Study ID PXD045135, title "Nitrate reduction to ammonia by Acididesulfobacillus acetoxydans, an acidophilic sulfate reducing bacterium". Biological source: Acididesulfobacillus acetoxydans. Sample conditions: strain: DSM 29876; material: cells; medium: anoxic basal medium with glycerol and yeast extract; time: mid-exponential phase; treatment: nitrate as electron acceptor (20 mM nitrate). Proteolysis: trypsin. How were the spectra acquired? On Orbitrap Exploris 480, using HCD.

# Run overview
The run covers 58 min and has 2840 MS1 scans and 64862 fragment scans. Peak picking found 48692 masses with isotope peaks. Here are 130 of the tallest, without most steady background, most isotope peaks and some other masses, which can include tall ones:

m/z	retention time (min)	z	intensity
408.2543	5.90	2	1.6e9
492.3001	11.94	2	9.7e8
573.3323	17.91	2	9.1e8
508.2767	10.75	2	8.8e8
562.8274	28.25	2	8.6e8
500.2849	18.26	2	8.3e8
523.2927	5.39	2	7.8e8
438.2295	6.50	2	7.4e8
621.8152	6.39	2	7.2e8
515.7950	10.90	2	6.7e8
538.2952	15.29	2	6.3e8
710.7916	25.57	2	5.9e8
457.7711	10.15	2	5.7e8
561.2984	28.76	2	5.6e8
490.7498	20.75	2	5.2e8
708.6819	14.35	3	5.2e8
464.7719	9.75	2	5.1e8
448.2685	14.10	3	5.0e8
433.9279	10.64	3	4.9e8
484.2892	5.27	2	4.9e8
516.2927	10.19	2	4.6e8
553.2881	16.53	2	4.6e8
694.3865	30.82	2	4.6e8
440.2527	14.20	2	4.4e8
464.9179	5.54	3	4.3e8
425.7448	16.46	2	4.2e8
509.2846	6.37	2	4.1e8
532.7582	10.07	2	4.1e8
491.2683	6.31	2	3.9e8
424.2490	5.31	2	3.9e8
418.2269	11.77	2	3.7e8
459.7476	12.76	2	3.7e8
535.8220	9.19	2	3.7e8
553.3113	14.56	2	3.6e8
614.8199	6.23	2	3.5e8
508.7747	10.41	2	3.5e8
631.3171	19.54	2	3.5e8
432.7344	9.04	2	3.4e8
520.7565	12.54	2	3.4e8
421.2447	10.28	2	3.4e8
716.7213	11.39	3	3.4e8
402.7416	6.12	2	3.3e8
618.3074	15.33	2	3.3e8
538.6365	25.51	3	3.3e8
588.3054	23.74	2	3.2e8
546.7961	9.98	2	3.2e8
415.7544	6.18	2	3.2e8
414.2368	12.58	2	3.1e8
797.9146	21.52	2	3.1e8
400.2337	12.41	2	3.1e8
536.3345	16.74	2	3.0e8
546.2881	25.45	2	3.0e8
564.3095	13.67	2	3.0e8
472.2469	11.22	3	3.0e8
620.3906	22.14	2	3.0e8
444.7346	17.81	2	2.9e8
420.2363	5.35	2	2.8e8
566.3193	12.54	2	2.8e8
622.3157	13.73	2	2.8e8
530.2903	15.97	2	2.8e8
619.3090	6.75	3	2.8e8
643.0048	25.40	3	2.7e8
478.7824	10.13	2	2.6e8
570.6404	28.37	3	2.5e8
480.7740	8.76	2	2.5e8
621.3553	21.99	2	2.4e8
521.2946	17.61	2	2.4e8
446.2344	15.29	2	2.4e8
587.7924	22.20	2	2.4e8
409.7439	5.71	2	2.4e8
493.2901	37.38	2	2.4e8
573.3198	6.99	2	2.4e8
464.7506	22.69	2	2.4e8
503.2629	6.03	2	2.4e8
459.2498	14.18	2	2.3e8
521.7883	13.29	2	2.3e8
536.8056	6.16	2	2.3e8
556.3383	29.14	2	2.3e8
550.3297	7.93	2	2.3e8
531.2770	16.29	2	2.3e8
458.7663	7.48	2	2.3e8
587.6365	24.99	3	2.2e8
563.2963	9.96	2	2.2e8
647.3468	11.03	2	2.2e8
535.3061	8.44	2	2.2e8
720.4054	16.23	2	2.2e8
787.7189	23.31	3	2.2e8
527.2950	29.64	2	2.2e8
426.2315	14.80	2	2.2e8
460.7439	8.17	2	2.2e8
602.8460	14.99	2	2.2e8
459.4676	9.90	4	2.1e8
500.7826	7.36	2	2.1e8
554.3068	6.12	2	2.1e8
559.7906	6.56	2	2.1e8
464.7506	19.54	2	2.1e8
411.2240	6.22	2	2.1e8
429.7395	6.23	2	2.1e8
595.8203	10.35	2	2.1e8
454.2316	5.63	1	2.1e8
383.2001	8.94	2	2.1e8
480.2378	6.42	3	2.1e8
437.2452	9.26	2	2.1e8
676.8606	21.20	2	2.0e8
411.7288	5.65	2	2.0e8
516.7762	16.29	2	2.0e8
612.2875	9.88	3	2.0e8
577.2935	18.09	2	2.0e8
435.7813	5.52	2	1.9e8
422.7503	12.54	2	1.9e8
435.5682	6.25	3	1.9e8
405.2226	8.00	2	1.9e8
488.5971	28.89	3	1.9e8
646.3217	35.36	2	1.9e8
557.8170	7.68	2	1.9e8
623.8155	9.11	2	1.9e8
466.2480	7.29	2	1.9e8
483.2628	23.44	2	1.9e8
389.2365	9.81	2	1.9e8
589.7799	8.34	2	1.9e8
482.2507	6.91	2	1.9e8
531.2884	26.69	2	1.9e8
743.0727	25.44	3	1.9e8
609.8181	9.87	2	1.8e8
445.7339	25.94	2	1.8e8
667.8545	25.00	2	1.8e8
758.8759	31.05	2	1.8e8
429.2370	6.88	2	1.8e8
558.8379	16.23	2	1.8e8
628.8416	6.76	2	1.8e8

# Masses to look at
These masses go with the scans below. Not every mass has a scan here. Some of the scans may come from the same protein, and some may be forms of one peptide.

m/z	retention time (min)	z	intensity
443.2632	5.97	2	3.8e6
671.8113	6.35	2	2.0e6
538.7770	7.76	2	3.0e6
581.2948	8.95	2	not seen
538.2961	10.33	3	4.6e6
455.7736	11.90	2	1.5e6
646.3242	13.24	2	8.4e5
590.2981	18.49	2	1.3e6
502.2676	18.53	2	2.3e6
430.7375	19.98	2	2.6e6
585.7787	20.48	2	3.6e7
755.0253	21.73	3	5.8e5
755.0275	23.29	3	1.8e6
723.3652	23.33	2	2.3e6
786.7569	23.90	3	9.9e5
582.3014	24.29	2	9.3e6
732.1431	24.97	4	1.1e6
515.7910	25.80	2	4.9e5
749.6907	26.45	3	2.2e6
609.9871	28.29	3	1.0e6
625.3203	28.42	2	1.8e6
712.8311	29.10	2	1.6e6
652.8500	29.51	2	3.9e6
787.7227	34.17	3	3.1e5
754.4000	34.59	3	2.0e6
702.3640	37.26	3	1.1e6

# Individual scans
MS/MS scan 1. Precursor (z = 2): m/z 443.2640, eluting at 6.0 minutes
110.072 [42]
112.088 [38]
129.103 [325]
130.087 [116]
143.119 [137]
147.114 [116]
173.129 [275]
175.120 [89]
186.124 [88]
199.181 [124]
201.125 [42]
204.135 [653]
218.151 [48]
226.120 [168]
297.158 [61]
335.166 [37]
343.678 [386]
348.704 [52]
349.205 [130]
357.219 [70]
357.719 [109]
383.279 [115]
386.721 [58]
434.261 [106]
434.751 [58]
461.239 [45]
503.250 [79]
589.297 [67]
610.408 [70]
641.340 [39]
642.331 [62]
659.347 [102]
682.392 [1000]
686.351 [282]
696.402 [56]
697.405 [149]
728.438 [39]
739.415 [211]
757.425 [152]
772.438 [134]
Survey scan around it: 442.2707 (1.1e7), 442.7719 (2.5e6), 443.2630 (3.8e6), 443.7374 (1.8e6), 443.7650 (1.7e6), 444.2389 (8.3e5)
Assigned peaks: [(147.114, "y1"), (204.135, "y2"), (503.250, "y5"), (659.347, "y6"), (772.438, "y7"), (386.721, "y7++"), (383.279, "b3"), (682.392, "b6"), (739.415, "b7"), (129.103, "y1-H2O"), (130.087, "y1-NH3"), (186.124, "y2-H2O"), (641.340, "y6-H2O"), (642.331, "y6-NH3"), (199.181, "a2"), (434.261, "prec-H2O++"), (434.751, "prec-NH3++"), (112.088, "imm R-NH3")]
What it could be: {"LLRPSDGK": "99%"}
Protein: CoB--CoM heterodisulfide reductase iron-sulfur subunit A 2 (DEACI_0456, A0A8S0XUX4)

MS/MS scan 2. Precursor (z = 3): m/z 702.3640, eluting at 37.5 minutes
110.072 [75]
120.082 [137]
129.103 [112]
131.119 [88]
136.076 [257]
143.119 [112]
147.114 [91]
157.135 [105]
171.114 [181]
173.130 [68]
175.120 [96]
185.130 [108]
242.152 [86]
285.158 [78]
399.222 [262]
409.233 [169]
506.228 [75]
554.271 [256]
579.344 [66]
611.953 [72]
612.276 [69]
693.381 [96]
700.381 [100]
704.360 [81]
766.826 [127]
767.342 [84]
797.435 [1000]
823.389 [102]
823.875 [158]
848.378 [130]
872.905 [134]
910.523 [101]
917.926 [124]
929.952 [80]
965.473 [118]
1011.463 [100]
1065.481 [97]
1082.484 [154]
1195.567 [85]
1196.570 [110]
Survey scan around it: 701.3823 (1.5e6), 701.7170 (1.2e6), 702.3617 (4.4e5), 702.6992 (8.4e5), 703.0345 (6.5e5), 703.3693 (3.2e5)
Assigned peaks: [(147.114, "y1"), (700.381, "y6"), (797.435, "y7"), (399.222, "y7++"), (910.523, "y8"), (242.152, "b2"), (848.378, "b8"), (1082.484, "b10"), (1195.567, "b11"), (129.103, "y1-H2O"), (157.135, "AL-CO internal"), (185.130, "AL internal"), (110.072, "imm H"), (120.082, "imm F"), (136.076, "imm Y"), (1196.570, "b11 13C")]
What it could be: {"LQDETGGFYALIPTAFHPK": "90%"}
Protein: Aminodeoxyfutalosine synthase (mqnE, A0A8S0XBF4)

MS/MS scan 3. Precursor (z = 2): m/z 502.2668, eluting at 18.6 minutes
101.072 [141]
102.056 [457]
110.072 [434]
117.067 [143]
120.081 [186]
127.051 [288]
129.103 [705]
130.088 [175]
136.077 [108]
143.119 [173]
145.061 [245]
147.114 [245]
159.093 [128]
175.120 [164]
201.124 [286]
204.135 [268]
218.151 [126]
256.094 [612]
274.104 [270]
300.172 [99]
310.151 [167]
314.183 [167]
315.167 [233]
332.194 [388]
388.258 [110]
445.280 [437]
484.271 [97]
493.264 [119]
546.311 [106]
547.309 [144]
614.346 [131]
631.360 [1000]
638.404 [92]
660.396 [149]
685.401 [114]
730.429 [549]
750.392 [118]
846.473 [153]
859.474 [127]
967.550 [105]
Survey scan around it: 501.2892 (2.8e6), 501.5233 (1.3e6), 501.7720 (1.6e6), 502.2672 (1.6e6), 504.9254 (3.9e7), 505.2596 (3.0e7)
Assigned peaks: [(147.114, "y1"), (204.135, "y2"), (332.194, "y3"), (445.280, "y4"), (631.360, "y5"), (730.429, "y6"), (859.474, "y7"), (145.061, "b2"), (274.104, "b3"), (129.103, "y1-H2O"), (130.088, "y1-NH3"), (314.183, "y3-H2O"), (315.167, "y3-NH3"), (127.051, "b2-H2O"), (256.094, "b3-H2O"), (117.067, "a2"), (493.264, "prec-H2O++"), (300.172, "WL internal"), (101.072, "imm Q"), (102.056, "imm E"), (159.093, "imm W")]
What it could be: {"GSEVWLQGK": "99%"}
Protein: 3-phosphoshikimate 1-carboxyvinyltransferase (aroA, A0A8S0W8S4)

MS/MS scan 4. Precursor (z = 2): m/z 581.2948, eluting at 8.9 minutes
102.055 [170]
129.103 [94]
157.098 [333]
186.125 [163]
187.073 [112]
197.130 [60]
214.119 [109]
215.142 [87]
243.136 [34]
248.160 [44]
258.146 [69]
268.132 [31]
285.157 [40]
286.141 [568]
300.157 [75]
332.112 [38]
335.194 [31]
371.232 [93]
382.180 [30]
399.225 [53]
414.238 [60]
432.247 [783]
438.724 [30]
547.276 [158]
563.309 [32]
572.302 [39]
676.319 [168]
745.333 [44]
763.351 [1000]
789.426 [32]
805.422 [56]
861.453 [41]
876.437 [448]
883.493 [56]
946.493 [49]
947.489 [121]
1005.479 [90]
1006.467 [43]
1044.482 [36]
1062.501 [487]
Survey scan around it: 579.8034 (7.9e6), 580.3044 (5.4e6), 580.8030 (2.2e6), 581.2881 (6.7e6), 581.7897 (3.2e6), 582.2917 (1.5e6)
Assigned peaks: [(248.160, "y2"), (335.194, "y3"), (432.247, "y4"), (547.276, "y5"), (676.319, "y6"), (763.351, "y7"), (382.180, "y7++"), (876.437, "y8"), (438.724, "y8++"), (1005.479, "y9"), (1062.501, "y10"), (157.098, "b2"), (286.141, "b3"), (399.225, "b4"), (414.238, "y4-H2O"), (745.333, "y7-H2O"), (1044.482, "y10-H2O"), (268.132, "b3-H2O"), (129.103, "a2"), (258.146, "a3"), (371.232, "a4"), (187.073, "GE internal"), (215.142, "EI-CO internal"), (243.136, "EI internal"), (300.157, "GEI internal"), (332.112, "SED internal"), (102.055, "imm E")]
What it could be: {"VGEISEDPSTK": "90%"}
Protein: CoB--CoM heterodisulfide reductase iron-sulfur subunit A 2 (DEACI_0456, A0A8S0XUX4)

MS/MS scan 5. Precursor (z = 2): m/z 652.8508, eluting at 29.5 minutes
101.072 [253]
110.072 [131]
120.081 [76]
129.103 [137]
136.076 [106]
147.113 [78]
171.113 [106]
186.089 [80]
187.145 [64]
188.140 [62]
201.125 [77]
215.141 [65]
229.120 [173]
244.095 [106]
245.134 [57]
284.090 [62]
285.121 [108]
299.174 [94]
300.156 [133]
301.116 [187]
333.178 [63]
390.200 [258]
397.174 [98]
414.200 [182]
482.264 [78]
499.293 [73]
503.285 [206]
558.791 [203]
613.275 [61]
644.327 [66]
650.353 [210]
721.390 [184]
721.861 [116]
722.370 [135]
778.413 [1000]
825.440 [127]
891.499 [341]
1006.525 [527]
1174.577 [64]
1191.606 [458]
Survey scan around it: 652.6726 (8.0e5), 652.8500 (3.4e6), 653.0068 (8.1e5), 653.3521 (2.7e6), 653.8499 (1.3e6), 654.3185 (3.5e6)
Assigned peaks: [(147.113, "y1"), (333.178, "y3"), (390.200, "y4"), (503.285, "y5"), (650.353, "y6"), (721.390, "y7"), (778.413, "y8"), (891.499, "y9"), (1006.525, "y10"), (1191.606, "y12"), (171.113, "b2"), (299.174, "b3"), (414.200, "b4"), (129.103, "y1-H2O"), (558.791, "y11-H2O++"), (1174.577, "y12-NH3"), (397.174, "b4-NH3"), (186.089, "GQ internal"), (201.125, "DL-CO internal"), (229.120, "DL internal"), (244.095, "QD internal"), (301.116, "GQD internal"), (101.072, "imm Q"), (120.081, "imm F")]
What it could be: {"IGQDLGAFLGGEK": "99%"}
Protein: 4-hydroxy-tetrahydrodipicolinate reductase (DEACI_0846, A0A8S0WLU3)

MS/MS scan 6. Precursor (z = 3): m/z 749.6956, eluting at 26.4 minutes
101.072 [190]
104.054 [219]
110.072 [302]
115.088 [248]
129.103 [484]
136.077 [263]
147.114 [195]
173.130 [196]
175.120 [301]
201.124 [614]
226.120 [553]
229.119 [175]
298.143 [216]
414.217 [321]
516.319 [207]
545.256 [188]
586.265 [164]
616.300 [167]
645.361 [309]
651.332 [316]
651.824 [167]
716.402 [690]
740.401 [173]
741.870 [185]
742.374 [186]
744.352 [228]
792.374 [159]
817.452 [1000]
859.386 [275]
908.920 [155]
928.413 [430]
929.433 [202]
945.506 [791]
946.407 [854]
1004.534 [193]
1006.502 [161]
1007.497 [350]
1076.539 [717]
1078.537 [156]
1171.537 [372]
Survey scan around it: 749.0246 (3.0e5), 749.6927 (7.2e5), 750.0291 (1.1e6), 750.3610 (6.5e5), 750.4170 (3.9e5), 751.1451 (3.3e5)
Assigned peaks: [(175.120, "y1"), (516.319, "y4"), (645.361, "y5"), (716.402, "y6"), (817.452, "y7"), (945.506, "y8"), (1076.539, "y9"), (651.332, "y11++"), (414.217, "b3"), (545.256, "b4"), (616.300, "b5"), (744.352, "b7"), (859.386, "b8"), (946.407, "b9"), (1171.537, "b11"), (586.265, "b11++"), (908.920, "y17-NH3++"), (928.413, "b9-H2O"), (226.120, "PQ internal"), (101.072, "imm Q"), (104.054, "imm M"), (110.072, "imm H"), (136.077, "imm Y")]
What it could be: {"IYHMAGADSPQMQTAEELVR": "99%"}
Protein: Aminodeoxyfutalosine synthase (mqnE, A0A8S0XBF4)

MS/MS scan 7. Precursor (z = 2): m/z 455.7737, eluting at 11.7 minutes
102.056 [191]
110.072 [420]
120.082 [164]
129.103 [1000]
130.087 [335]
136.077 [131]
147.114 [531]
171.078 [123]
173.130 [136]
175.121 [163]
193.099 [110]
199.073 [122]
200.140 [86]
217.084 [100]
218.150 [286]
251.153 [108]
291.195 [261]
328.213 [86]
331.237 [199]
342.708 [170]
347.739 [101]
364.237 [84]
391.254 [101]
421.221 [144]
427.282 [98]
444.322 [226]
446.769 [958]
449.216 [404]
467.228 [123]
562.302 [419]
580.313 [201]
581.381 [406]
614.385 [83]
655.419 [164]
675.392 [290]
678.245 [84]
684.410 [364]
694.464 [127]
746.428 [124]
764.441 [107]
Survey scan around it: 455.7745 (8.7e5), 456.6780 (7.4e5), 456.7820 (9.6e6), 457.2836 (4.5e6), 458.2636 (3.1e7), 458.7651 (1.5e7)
Assigned peaks: [(147.114, "y1"), (218.150, "y2"), (331.237, "y3"), (444.322, "y4"), (581.381, "y5"), (291.195, "y5++"), (694.464, "y6"), (347.739, "y6++"), (391.254, "y7++"), (217.084, "b2"), (467.228, "b4"), (580.313, "b5"), (764.441, "b7"), (129.103, "y1-H2O"), (130.087, "y1-NH3"), (200.140, "y2-H2O"), (199.073, "b2-H2O"), (449.216, "b4-H2O"), (562.302, "b5-H2O"), (675.392, "b6-H2O"), (746.428, "b7-H2O"), (102.056, "a1"), (446.769, "prec-H2O++"), (251.153, "IH internal"), (364.237, "IHL internal"), (110.072, "imm H")]
What it could be: {"ESIHLIAK": "99%"}
Protein: 4-hydroxy-tetrahydrodipicolinate reductase (DEACI_0846, A0A8S0WLU3)

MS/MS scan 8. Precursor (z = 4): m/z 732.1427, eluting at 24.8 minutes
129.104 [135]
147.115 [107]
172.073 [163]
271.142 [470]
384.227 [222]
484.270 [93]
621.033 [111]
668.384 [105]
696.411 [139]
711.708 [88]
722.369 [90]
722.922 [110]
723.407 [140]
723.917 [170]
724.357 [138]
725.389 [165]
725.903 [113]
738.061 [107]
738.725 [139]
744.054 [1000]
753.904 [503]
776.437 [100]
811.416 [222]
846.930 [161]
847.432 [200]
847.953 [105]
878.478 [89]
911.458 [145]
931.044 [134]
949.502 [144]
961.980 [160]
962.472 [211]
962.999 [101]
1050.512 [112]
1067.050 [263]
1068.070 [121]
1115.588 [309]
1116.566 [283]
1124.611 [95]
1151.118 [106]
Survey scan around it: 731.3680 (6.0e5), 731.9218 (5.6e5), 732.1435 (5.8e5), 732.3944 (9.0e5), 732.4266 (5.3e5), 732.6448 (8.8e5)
Assigned peaks: [(725.389, "y13++"), (753.904, "y14++"), (811.416, "y15++"), (846.930, "y16++"), (911.458, "y17++"), (961.980, "y18++"), (1067.050, "y20++"), (711.708, "y20+++"), (744.054, "y21+++"), (172.073, "b2"), (271.142, "b3"), (384.227, "b4"), (696.411, "b7"), (776.437, "b8-NH3"), (847.432, "y16++ 13C")]
What it could be: {"NGVLIQAPPLTEADGPEAGRPAGKWPQR": "90%"}
Protein: 4-hydroxy-tetrahydrodipicolinate reductase (DEACI_0846, A0A8S0WLU3)

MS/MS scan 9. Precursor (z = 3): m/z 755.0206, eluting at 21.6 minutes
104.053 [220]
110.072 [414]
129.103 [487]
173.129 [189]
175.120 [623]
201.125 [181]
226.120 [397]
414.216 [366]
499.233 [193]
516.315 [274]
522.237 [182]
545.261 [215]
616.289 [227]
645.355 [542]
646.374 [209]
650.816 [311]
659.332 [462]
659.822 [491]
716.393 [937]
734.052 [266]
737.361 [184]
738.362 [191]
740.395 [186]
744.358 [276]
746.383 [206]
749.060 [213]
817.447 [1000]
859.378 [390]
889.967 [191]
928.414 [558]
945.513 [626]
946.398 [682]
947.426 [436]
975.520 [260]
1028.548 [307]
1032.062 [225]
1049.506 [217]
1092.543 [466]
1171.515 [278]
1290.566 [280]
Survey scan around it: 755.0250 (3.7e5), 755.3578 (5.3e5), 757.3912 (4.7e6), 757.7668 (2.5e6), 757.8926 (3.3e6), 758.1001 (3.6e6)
Against scan 6, this peptide measures about 15.97 Da heavier. Recurring here: scan 6's b9, b11, y1, y4, y5, y6, y7 and y8. Moved by the same mass, divided by the ion's charge: that scan's y11++ to 659.332.
Assigned peaks: [(175.120, "y1"), (516.315, "y4"), (645.355, "y5"), (716.393, "y6"), (817.447, "y7"), (945.513, "y8"), (1092.543, "y9"), (659.332, "y11++"), (414.216, "b3"), (545.261, "b4"), (616.289, "b5"), (744.358, "b7"), (859.378, "b8"), (946.398, "b9"), (522.237, "b10++"), (1171.515, "b11"), (1028.548, "y9-CH4SO"), (650.816, "y11-NH3++"), (928.414, "b9-H2O"), (226.120, "PQ internal"), (104.053, "imm M"), (110.072, "imm H")]
What it could be: {"IYHMAGADSPQM[Oxidation]QTAEELVR": "90%"}
Protein: Aminodeoxyfutalosine synthase (mqnE, A0A8S0XBF4)

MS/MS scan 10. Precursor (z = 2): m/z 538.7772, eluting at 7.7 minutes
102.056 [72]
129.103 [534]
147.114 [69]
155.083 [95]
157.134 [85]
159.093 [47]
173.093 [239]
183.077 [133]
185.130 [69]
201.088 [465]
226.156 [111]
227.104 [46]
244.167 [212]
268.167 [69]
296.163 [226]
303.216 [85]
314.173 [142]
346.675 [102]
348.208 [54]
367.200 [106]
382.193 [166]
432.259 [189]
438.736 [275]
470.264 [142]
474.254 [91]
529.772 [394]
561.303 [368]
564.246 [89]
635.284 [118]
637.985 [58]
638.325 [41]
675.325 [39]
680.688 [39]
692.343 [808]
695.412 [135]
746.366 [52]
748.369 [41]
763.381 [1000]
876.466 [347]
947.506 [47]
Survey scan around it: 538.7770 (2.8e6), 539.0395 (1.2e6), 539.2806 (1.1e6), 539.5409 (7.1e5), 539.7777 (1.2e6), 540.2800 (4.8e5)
Assigned peaks: [(147.114, "y1"), (303.216, "y2"), (432.259, "y3"), (561.303, "y4"), (692.343, "y5"), (346.675, "y5++"), (763.381, "y6"), (382.193, "y6++"), (876.466, "y7"), (438.736, "y7++"), (947.506, "y8"), (474.254, "y8++"), (201.088, "b2"), (314.173, "b3"), (129.103, "y1-H2O"), (183.077, "b2-H2O"), (296.163, "b3-H2O"), (367.200, "b4-H2O"), (102.056, "a1"), (173.093, "a2"), (529.772, "prec-H2O++"), (157.134, "AL-CO internal"), (185.130, "AL internal")]
What it could be: {"EALAMEERK": "99%"}
Protein: Methyltransferase domain protein (DEACI_1612, A0A8S0W7N2)

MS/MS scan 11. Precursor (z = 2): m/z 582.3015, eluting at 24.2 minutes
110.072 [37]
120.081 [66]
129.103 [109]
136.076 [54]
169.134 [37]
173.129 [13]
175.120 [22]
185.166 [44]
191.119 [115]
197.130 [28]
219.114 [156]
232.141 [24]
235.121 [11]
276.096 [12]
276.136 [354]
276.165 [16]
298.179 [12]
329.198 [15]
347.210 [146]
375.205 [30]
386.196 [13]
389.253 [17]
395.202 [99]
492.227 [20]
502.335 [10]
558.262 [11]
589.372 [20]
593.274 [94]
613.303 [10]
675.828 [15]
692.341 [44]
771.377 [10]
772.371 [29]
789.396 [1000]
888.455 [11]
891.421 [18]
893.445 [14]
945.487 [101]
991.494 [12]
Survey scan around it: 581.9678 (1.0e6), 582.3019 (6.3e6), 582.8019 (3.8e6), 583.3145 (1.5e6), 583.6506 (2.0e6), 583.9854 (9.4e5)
Assigned peaks: [(175.120, "y1"), (232.141, "y2"), (492.227, "y4"), (593.274, "y5"), (692.341, "y6"), (789.396, "y7"), (395.202, "y7++"), (945.487, "y9"), (219.114, "b2"), (276.136, "b3"), (375.205, "b4"), (772.371, "y7-NH3"), (386.196, "y7-H2O++"), (191.119, "a2"), (347.210, "a4"), (169.134, "VP-CO internal"), (197.130, "VP internal"), (298.179, "PVT internal"), (558.262, "PVTME internal"), (120.081, "imm F")]
What it could be: {"AFGVPVTMEGR": "99%"}
Protein: 3-phosphoshikimate 1-carboxyvinyltransferase (aroA, A0A8S0W8S4)

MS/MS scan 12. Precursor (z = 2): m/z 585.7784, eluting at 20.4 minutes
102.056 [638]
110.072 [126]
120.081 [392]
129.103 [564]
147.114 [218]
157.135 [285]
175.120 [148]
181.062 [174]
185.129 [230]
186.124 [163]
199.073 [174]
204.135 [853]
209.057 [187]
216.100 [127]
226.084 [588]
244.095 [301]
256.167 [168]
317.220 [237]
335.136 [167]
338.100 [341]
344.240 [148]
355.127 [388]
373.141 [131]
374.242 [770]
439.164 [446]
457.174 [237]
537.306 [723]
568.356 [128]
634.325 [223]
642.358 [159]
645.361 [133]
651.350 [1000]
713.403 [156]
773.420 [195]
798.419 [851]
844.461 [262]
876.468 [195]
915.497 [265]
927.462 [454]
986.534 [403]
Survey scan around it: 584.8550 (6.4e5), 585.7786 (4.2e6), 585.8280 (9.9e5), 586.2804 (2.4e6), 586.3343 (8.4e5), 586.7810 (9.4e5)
Assigned peaks: [(147.114, "y1"), (204.135, "y2"), (317.220, "y3"), (374.242, "y4"), (537.306, "y5"), (651.350, "y6"), (798.419, "y7"), (927.462, "y8"), (244.095, "b2"), (373.141, "b3"), (129.103, "y1-H2O"), (186.124, "y2-H2O"), (634.325, "y6-NH3"), (226.084, "b2-H2O"), (355.127, "b3-H2O"), (102.056, "a1"), (216.100, "a2"), (335.136, "NYG internal"), (120.081, "imm F")]
What it could be: {"ENEFNYGLGK": "99%"}
Protein: CoB--CoM heterodisulfide reductase iron-sulfur subunit A 2 (DEACI_0456, A0A8S0XUX4)

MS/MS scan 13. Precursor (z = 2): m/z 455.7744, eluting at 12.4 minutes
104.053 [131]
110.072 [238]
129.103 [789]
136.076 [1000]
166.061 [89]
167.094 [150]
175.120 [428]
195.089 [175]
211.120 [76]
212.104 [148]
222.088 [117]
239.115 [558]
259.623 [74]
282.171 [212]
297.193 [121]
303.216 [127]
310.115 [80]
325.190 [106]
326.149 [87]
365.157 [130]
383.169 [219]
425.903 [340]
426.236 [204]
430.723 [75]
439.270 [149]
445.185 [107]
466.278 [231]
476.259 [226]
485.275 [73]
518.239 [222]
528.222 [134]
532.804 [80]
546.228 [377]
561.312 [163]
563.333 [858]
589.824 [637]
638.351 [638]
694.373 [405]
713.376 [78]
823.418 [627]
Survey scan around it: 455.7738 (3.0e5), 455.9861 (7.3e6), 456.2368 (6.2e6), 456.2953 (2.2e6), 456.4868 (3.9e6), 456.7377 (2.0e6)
Assigned peaks: [(175.120, "y1")]
What it could be: {"VVPLEPTR": "60%", "none of these": "40%"}
Protein: Acetyl-CoA carboxylase (DEACI_2480, A0A8S0WZ59), if the peptide is right
Another precursor seems to contribute: THSGYPGGLKEMPYKR, charge 4, m/z 455.99; its peaks: b2 239.115, y2 303.216, b4 383.169, y3 466.278, b5 546.228, y4 563.333, y5 694.373, y6 823.418

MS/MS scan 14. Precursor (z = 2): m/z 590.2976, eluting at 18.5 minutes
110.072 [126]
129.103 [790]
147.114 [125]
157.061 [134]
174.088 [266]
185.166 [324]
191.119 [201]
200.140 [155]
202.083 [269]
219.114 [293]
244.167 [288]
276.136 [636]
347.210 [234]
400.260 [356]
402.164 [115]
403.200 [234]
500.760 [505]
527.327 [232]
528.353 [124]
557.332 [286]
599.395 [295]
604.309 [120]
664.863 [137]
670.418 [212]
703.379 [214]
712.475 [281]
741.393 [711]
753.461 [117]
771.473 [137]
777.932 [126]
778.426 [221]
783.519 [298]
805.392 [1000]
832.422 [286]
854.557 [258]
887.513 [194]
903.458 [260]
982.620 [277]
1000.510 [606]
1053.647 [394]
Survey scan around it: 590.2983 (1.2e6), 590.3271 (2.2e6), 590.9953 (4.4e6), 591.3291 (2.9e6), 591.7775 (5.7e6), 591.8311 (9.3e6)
Against scan 11, this peptide measures about 15.99 Da heavier. Shared peaks include scan 11's b2 and b3. Moved by the same mass, divided by the ion's charge: that scan's y7 to 805.392, y7++ to 403.200.
Assigned peaks: [(805.392, "y7"), (403.200, "y7++"), (219.114, "b2"), (276.136, "b3"), (741.393, "y7-CH4SO"), (191.119, "a2")]
What it could be: {"AFGVPVTM[Oxidation]EGR": "90%"}
Protein: 3-phosphoshikimate 1-carboxyvinyltransferase (aroA, A0A8S0W8S4)
Another precursor seems to contribute: KSDLILTPAEVERDGK, charge 3, m/z 591.00; its peaks: y1 147.114, b5 557.332, y5 604.309, b6 670.418, y8 903.458, y9 1000.510

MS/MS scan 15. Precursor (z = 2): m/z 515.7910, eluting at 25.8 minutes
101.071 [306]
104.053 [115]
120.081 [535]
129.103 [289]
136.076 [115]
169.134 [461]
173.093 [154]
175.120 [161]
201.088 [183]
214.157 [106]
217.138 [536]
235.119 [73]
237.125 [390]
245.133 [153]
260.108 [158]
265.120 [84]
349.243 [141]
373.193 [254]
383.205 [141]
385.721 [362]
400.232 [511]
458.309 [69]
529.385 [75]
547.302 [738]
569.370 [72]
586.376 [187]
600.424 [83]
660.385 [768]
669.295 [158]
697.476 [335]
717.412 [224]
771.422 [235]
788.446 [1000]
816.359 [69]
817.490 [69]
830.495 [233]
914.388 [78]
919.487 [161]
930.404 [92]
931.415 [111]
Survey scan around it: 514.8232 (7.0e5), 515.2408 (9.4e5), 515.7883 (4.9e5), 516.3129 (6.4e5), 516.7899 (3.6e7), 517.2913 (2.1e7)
Assigned peaks: [(175.120, "y1"), (458.309, "y4"), (586.376, "y5"), (717.412, "y6"), (830.495, "y7"), (201.088, "b2"), (173.093, "a2"), (101.071, "imm Q"), (104.053, "imm M")]
What it could be: {"AELMQIGLR": "90%"}
Protein: Bacillus/Clostridium Ger spore germination protein (DEACI_2400, A0A8S0WGB1)

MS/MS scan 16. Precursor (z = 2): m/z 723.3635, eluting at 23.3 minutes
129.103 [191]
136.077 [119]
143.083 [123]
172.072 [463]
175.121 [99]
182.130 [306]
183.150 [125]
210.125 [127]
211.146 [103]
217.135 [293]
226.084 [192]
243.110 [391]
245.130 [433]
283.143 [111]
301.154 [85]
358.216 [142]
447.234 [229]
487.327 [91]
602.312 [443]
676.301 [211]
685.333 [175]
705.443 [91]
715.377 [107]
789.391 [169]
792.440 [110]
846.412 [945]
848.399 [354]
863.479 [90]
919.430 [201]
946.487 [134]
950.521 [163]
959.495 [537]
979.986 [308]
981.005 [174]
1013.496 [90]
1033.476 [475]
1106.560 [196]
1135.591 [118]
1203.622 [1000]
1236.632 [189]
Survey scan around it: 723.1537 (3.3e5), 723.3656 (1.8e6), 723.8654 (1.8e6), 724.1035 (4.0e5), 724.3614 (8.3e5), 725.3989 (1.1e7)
Assigned peaks: [(175.121, "y1"), (447.234, "y5"), (676.301, "y7"), (789.391, "y8"), (846.412, "y9"), (959.495, "y10"), (1106.560, "y11"), (1203.622, "y12"), (602.312, "y12++"), (172.072, "b2"), (243.110, "b3"), (226.084, "b3-NH3"), (217.135, "PF-CO internal"), (245.130, "PF internal"), (358.216, "PFI internal")]
What it could be: {"NGAPFIGLNDSGGAR": "99%"}
Protein: Acetyl-CoA carboxylase (DEACI_2480, A0A8S0WZ59)

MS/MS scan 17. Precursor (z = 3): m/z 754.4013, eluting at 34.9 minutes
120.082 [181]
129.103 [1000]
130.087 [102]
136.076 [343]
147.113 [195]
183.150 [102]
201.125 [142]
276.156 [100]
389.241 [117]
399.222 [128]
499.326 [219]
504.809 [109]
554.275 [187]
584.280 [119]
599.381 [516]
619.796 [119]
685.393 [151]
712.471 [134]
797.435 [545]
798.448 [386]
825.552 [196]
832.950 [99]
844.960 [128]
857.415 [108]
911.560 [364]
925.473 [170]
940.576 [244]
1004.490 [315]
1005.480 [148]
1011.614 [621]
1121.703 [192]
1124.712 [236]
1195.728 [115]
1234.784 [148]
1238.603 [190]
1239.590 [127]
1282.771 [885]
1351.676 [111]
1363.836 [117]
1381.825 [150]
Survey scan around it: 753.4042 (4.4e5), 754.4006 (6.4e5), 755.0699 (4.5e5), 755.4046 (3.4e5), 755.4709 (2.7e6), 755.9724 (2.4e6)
Against scan 2, the neutral mass is about 156.11 Da heavier. The peaks in common include that scan's y1, y7 and y7++. Shifted by that mass: that scan's b8 to 1004.490 (b9 here), b10 to 1238.603 (b11 here), b11 to 1351.676 (b12 here).
Assigned peaks: [(147.113, "y1"), (797.435, "y7"), (399.222, "y7++"), (857.415, "b8"), (1004.490, "b9"), (584.280, "b10++"), (1238.603, "b11"), (619.796, "b11++"), (1351.676, "b12"), (129.103, "y1-H2O"), (130.087, "y1-NH3"), (554.275, "PTAFH internal"), (120.082, "imm F"), (136.076, "imm Y")]
What it could be: {"RLQDETGGFYALIPTAFHPK": "90%"}
Protein: Aminodeoxyfutalosine synthase (mqnE, A0A8S0XBF4)

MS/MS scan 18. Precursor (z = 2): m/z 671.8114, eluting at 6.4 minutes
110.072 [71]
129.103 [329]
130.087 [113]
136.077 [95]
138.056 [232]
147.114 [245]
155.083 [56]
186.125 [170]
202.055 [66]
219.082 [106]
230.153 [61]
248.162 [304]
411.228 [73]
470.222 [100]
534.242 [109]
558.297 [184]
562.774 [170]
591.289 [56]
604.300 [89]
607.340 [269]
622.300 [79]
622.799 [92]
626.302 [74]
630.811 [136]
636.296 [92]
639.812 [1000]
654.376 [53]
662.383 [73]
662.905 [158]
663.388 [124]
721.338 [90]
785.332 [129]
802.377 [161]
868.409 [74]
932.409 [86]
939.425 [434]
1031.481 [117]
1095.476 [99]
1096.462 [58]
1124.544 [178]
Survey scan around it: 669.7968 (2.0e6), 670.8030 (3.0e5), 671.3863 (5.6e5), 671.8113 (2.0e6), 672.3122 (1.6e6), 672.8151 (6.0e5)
Assigned peaks: [(147.114, "y1"), (248.162, "y2"), (411.228, "y3"), (558.297, "y4"), (802.377, "y6"), (939.425, "y7"), (470.222, "y7++"), (1124.544, "y9"), (562.774, "y9++"), (636.296, "y10++"), (219.082, "b2"), (785.332, "b7"), (932.409, "b8"), (1095.476, "b9"), (129.103, "y1-H2O"), (130.087, "y1-NH3"), (230.153, "y2-H2O"), (604.300, "y10-CH4SO++"), (155.083, "b2-CH4SO"), (721.338, "b7-CH4SO"), (868.409, "b8-CH4SO"), (639.812, "prec-CH4SO++"), (186.125, "GK internal"), (110.072, "imm H"), (136.077, "imm Y")]
What it could be: {"AM[Oxidation]GKHEDFYTK": "99%"}
Protein: CoB--CoM heterodisulfide reductase iron-sulfur subunit A 2 (DEACI_0456, A0A8S0XUX4)

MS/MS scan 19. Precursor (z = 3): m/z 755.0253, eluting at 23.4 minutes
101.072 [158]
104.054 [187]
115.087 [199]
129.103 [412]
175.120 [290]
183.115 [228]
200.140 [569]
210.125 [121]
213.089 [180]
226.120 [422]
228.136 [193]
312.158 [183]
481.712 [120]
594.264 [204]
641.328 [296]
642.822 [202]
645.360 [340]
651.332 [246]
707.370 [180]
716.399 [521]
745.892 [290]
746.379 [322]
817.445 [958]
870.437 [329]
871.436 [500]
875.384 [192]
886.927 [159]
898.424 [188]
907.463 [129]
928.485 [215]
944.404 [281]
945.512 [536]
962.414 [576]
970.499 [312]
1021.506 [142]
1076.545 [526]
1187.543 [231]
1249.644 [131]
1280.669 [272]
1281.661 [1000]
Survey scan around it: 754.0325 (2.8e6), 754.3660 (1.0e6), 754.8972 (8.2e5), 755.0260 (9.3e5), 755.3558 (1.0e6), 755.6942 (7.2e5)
The same precursor as scan 9, but 2 min later. A modification may sit on another residue here, which would move the fragments between the two sites. Shared peaks include that scan's y1, y5, y6, y7 and y8.
Assigned peaks: [(175.120, "y1"), (645.360, "y5"), (716.399, "y6"), (817.445, "y7"), (945.512, "y8"), (1076.545, "y9"), (651.332, "y11++"), (875.384, "b8"), (962.414, "b9"), (481.712, "b9++"), (594.264, "b11++"), (928.485, "y8-NH3"), (642.822, "y11-NH3++"), (944.404, "b9-H2O"), (226.120, "PQ internal"), (101.072, "imm Q"), (104.054, "imm M")]
What it could be: {"IYHM[Oxidation]AGADSPQMQTAEELVR": "90%"}
Protein: Aminodeoxyfutalosine synthase (mqnE, A0A8S0XBF4)

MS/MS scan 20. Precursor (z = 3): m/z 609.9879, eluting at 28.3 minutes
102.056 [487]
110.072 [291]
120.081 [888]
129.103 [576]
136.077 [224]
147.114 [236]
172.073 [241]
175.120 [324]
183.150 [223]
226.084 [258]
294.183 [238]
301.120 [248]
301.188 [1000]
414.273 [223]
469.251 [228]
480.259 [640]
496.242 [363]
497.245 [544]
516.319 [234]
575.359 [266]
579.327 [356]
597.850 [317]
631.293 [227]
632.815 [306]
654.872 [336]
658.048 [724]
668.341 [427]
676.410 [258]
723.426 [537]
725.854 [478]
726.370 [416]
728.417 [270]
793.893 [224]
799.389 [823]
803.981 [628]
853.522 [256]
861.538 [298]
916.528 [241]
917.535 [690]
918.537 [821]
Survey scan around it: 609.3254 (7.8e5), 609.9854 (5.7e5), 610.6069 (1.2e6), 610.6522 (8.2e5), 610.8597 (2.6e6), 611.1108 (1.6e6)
Assigned peaks: [(147.114, "y1"), (294.183, "y2"), (575.359, "y5"), (676.410, "y6"), (861.538, "y8"), (516.319, "y10++"), (597.850, "y11++"), (654.872, "y12++"), (728.417, "y13++"), (129.103, "y1-H2O"), (226.084, "b2-H2O"), (102.056, "a1"), (120.081, "imm F"), (136.077, "imm Y")]
What it could be: {"ENEFNYGLGKTPAIFK": "99%"}
Protein: CoB--CoM heterodisulfide reductase iron-sulfur subunit A 2 (DEACI_0456, A0A8S0XUX4)

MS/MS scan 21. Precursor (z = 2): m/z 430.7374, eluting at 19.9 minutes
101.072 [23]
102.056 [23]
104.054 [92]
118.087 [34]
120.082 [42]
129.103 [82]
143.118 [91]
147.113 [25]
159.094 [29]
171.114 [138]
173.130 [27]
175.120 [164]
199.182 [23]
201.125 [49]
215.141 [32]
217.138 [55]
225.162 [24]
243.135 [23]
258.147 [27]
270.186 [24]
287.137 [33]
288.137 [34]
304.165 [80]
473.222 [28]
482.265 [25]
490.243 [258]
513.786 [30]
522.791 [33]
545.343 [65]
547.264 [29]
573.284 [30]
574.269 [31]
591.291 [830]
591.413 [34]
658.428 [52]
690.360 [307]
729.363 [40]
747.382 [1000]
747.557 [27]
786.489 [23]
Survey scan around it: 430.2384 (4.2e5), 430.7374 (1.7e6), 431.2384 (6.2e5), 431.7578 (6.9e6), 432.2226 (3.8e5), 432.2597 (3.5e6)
Assigned peaks: [(175.120, "y1"), (304.165, "y2"), (490.243, "y3"), (591.291, "y4"), (690.360, "y5"), (747.382, "y6"), (171.114, "b2"), (270.186, "b3"), (287.137, "y2-NH3"), (573.284, "y4-H2O"), (574.269, "y4-NH3"), (143.118, "a2"), (173.130, "VT-CO internal"), (201.125, "VT internal"), (258.147, "GVT internal"), (288.137, "TW internal"), (102.056, "imm E"), (159.094, "imm W")]
What it could be: {"LGVTWER": "99%"}
Protein: 3-phosphoshikimate 1-carboxyvinyltransferase (aroA, A0A8S0W8S4)

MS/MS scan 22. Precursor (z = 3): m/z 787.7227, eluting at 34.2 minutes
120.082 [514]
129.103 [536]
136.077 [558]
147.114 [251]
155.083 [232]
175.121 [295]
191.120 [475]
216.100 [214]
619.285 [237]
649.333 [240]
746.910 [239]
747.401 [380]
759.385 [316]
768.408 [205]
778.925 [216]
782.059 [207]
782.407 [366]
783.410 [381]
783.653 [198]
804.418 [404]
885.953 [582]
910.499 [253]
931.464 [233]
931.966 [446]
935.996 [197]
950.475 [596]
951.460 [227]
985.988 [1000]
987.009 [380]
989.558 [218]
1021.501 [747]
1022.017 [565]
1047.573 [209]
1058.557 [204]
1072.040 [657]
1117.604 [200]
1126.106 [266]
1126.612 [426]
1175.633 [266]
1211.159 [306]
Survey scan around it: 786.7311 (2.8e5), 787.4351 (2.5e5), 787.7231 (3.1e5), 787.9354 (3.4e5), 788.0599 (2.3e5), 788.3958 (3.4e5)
Assigned peaks: [(175.121, "y1"), (746.910, "y12++"), (804.418, "y13++"), (885.953, "y14++"), (950.475, "y15++"), (985.988, "y16++"), (1021.501, "y17++"), (1072.040, "y18++"), (931.464, "b16++"), (191.120, "a2"), (782.059, "prec-NH3+++"), (120.082, "imm F"), (136.077, "imm Y"), (931.966, "b16++ 13C")]
What it could be: {"AFTAAEYDYFARLENVPVER": "90%"}
Protein: Aminodeoxyfutalosine synthase (mqnE, A0A8S0XBF4)

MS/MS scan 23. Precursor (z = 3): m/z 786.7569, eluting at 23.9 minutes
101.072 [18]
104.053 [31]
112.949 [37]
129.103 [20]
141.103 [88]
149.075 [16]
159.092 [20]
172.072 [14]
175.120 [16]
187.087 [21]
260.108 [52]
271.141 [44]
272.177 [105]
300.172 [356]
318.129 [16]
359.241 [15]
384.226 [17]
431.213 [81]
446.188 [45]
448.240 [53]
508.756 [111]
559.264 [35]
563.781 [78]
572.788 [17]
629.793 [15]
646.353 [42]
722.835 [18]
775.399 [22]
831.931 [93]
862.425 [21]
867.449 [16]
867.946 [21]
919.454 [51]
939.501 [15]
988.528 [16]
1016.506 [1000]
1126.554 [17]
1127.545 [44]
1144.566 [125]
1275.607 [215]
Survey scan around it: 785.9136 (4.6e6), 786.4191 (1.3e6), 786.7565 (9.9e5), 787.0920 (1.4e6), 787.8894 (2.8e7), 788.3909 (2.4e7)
Compared with scan 8, the neutral mass is about 567.29 Da lighter. Shared peaks include scan 8's b2, b3 and b4.
Assigned peaks: [(939.501, "y10"), (831.931, "y17++"), (867.449, "y18++"), (172.072, "b2"), (271.141, "b3"), (384.226, "b4"), (129.103, "y1-H2O"), (101.072, "imm Q"), (867.946, "y18++ 13C")]
What it could be: {"NGVLIQAPPLTEADGPEAGRPAGK": "90%"}
Protein: 4-hydroxy-tetrahydrodipicolinate reductase (DEACI_0846, A0A8S0WLU3)

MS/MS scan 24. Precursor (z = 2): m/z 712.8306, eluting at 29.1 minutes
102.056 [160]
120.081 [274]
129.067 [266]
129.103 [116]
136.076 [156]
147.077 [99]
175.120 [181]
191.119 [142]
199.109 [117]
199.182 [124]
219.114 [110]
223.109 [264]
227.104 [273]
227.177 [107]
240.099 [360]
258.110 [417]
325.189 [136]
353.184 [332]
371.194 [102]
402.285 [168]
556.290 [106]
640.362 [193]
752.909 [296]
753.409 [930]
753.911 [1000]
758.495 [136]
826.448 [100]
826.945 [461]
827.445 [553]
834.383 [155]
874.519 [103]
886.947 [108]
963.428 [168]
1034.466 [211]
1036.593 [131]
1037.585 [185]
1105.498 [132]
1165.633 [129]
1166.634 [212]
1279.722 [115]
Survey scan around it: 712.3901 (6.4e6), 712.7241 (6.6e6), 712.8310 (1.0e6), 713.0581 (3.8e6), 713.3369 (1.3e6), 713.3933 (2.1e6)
Assigned peaks: [(175.120, "y1"), (556.290, "y4"), (834.383, "y6"), (963.428, "y7"), (1034.466, "y8"), (1105.498, "y9"), (219.114, "b2"), (191.119, "a2"), (102.056, "imm E"), (120.081, "imm F"), (136.076, "imm Y")]
What it could be: {"AFTAAEYDYFAR": "99%"}
Protein: Aminodeoxyfutalosine synthase (mqnE, A0A8S0XBF4)
Another precursor seems to contribute: EQIIFPEIEYDKIDKVR, charge 3, m/z 712.39; its peaks: b2 258.110, b3 371.194, y3 402.285, y6 758.495, y9 1165.633

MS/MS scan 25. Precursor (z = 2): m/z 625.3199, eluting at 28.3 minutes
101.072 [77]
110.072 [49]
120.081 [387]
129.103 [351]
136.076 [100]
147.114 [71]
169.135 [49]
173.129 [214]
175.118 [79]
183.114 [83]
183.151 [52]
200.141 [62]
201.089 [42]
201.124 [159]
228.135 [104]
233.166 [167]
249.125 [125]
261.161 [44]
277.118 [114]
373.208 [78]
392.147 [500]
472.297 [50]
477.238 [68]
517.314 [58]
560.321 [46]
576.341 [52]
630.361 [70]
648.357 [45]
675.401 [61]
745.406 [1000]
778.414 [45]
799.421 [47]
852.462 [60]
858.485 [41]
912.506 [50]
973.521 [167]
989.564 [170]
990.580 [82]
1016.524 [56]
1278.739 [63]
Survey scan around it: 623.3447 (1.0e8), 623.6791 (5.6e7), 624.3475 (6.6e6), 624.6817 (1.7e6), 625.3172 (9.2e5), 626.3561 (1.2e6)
Assigned peaks: [(175.118, "y1"), (517.314, "y5"), (648.357, "y6"), (745.406, "y7"), (373.208, "y7++"), (858.485, "y8"), (973.521, "y9"), (277.118, "b2"), (392.147, "b3"), (249.125, "a2"), (120.081, "imm F")]
What it could be: {"FEDIPMASALR": "99%"}
Protein: Aminodeoxyfutalosine synthase (mqnE, A0A8S0XBF4)

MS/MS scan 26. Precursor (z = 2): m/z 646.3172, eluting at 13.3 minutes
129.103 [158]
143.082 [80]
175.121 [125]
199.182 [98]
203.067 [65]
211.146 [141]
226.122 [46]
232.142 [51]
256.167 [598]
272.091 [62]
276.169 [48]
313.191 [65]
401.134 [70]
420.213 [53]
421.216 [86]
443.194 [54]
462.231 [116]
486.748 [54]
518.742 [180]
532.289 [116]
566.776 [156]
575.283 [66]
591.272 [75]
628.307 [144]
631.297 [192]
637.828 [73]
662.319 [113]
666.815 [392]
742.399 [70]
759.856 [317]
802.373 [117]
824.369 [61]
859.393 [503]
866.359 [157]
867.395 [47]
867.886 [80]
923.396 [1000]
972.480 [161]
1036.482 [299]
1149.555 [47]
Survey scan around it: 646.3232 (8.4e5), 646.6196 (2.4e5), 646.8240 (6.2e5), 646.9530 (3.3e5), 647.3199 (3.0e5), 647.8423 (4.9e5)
Assigned peaks: [(175.121, "y1"), (276.169, "y2"), (462.231, "y4"), (591.272, "y5"), (662.319, "y6"), (866.359, "y8"), (923.396, "y9"), (1036.482, "y10"), (518.742, "y10++"), (1149.555, "y11"), (575.283, "y11++"), (143.082, "b2"), (256.167, "b3"), (802.373, "y8-CH4SO"), (859.393, "y9-CH4SO"), (972.480, "y10-CH4SO"), (566.776, "y11-NH3++")]
What it could be: {"AALLGGM[Oxidation]AEGETR": "90%"}
Protein: 3-phosphoshikimate 1-carboxyvinyltransferase (aroA, A0A8S0W8S4)

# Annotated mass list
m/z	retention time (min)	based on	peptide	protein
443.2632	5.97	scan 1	LLRPSDGK	CoB--CoM heterodisulfide reductase iron-sulfur subunit A 2 (A0A8S0XUX4)
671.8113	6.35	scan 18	AM[Oxidation]GKHEDFYTK	CoB--CoM heterodisulfide reductase iron-sulfur subunit A 2 (A0A8S0XUX4)
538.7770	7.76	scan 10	EALAMEERK	Methyltransferase domain protein (A0A8S0W7N2)
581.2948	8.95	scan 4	VGEISEDPSTK	CoB--CoM heterodisulfide reductase iron-sulfur subunit A 2 (A0A8S0XUX4)
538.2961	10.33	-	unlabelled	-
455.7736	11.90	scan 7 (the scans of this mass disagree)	ESIHLIAK	4-hydroxy-tetrahydrodipicolinate reductase (A0A8S0WLU3)
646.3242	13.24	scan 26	AALLGGM[Oxidation]AEGETR	aroA
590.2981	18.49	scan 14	AFGVPVTM[Oxidation]EGR	aroA
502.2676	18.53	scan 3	GSEVWLQGK	aroA
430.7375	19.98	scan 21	LGVTWER	aroA
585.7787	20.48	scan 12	ENEFNYGLGK	CoB--CoM heterodisulfide reductase iron-sulfur subunit A 2 (A0A8S0XUX4)
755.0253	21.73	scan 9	IYHMAGADSPQM[Oxidation]QTAEELVR	mqnE
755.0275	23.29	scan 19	IYHM[Oxidation]AGADSPQMQTAEELVR	mqnE
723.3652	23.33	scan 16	NGAPFIGLNDSGGAR	Acetyl-CoA carboxylase (A0A8S0WZ59)
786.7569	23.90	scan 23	NGVLIQAPPLTEADGPEAGRPAGK	4-hydroxy-tetrahydrodipicolinate reductase (A0A8S0WLU3)
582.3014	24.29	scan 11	AFGVPVTMEGR	aroA
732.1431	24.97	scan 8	NGVLIQAPPLTEADGPEAGRPAGKWPQR	4-hydroxy-tetrahydrodipicolinate reductase (A0A8S0WLU3)
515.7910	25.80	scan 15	AELMQIGLR	Bacillus/Clostridium Ger spore germination protein (A0A8S0WGB1)
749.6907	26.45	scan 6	IYHMAGADSPQMQTAEELVR	mqnE
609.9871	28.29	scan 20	ENEFNYGLGKTPAIFK	CoB--CoM heterodisulfide reductase iron-sulfur subunit A 2 (A0A8S0XUX4)
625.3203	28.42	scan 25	FEDIPMASALR	mqnE
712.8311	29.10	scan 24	AFTAAEYDYFAR	mqnE
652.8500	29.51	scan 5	IGQDLGAFLGGEK	4-hydroxy-tetrahydrodipicolinate reductase (A0A8S0WLU3)
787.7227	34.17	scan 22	AFTAAEYDYFARLENVPVER	mqnE
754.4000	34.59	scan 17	RLQDETGGFYALIPTAFHPK	mqnE
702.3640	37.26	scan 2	LQDETGGFYALIPTAFHPK	mqnE

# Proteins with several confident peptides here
- Scans 1, 4, 12, 18 and 20: 5 peptides of CoB--CoM heterodisulfide reductase iron-sulfur subunit A 2 (DEACI_0456, A0A8S0XUX4). These scans cover residues 120-135, 230-237, 292-302 and 314-324 of its 419 residues.
- Scans 2, 6, 9, 17, 19, 22, 24 and 25: 6 peptides of Aminodeoxyfutalosine synthase (mqnE, A0A8S0XBF4). These scans cover residues 142-161, 238-257, 261-271 and 321-340 of its 362 residues.
- Scans 3, 11, 14, 21 and 26: 4 peptides of 3-phosphoshikimate 1-carboxyvinyltransferase (aroA, A0A8S0W8S4). These scans cover residues 28-40, 60-66, 68-76 and 203-213 of its 429 residues.
- Scans 5, 7, 8 and 23: 4 peptides of 4-hydroxy-tetrahydrodipicolinate reductase (DEACI_0846, A0A8S0WLU3). These scans cover residues 42-82 and 216-223 of its 361 residues.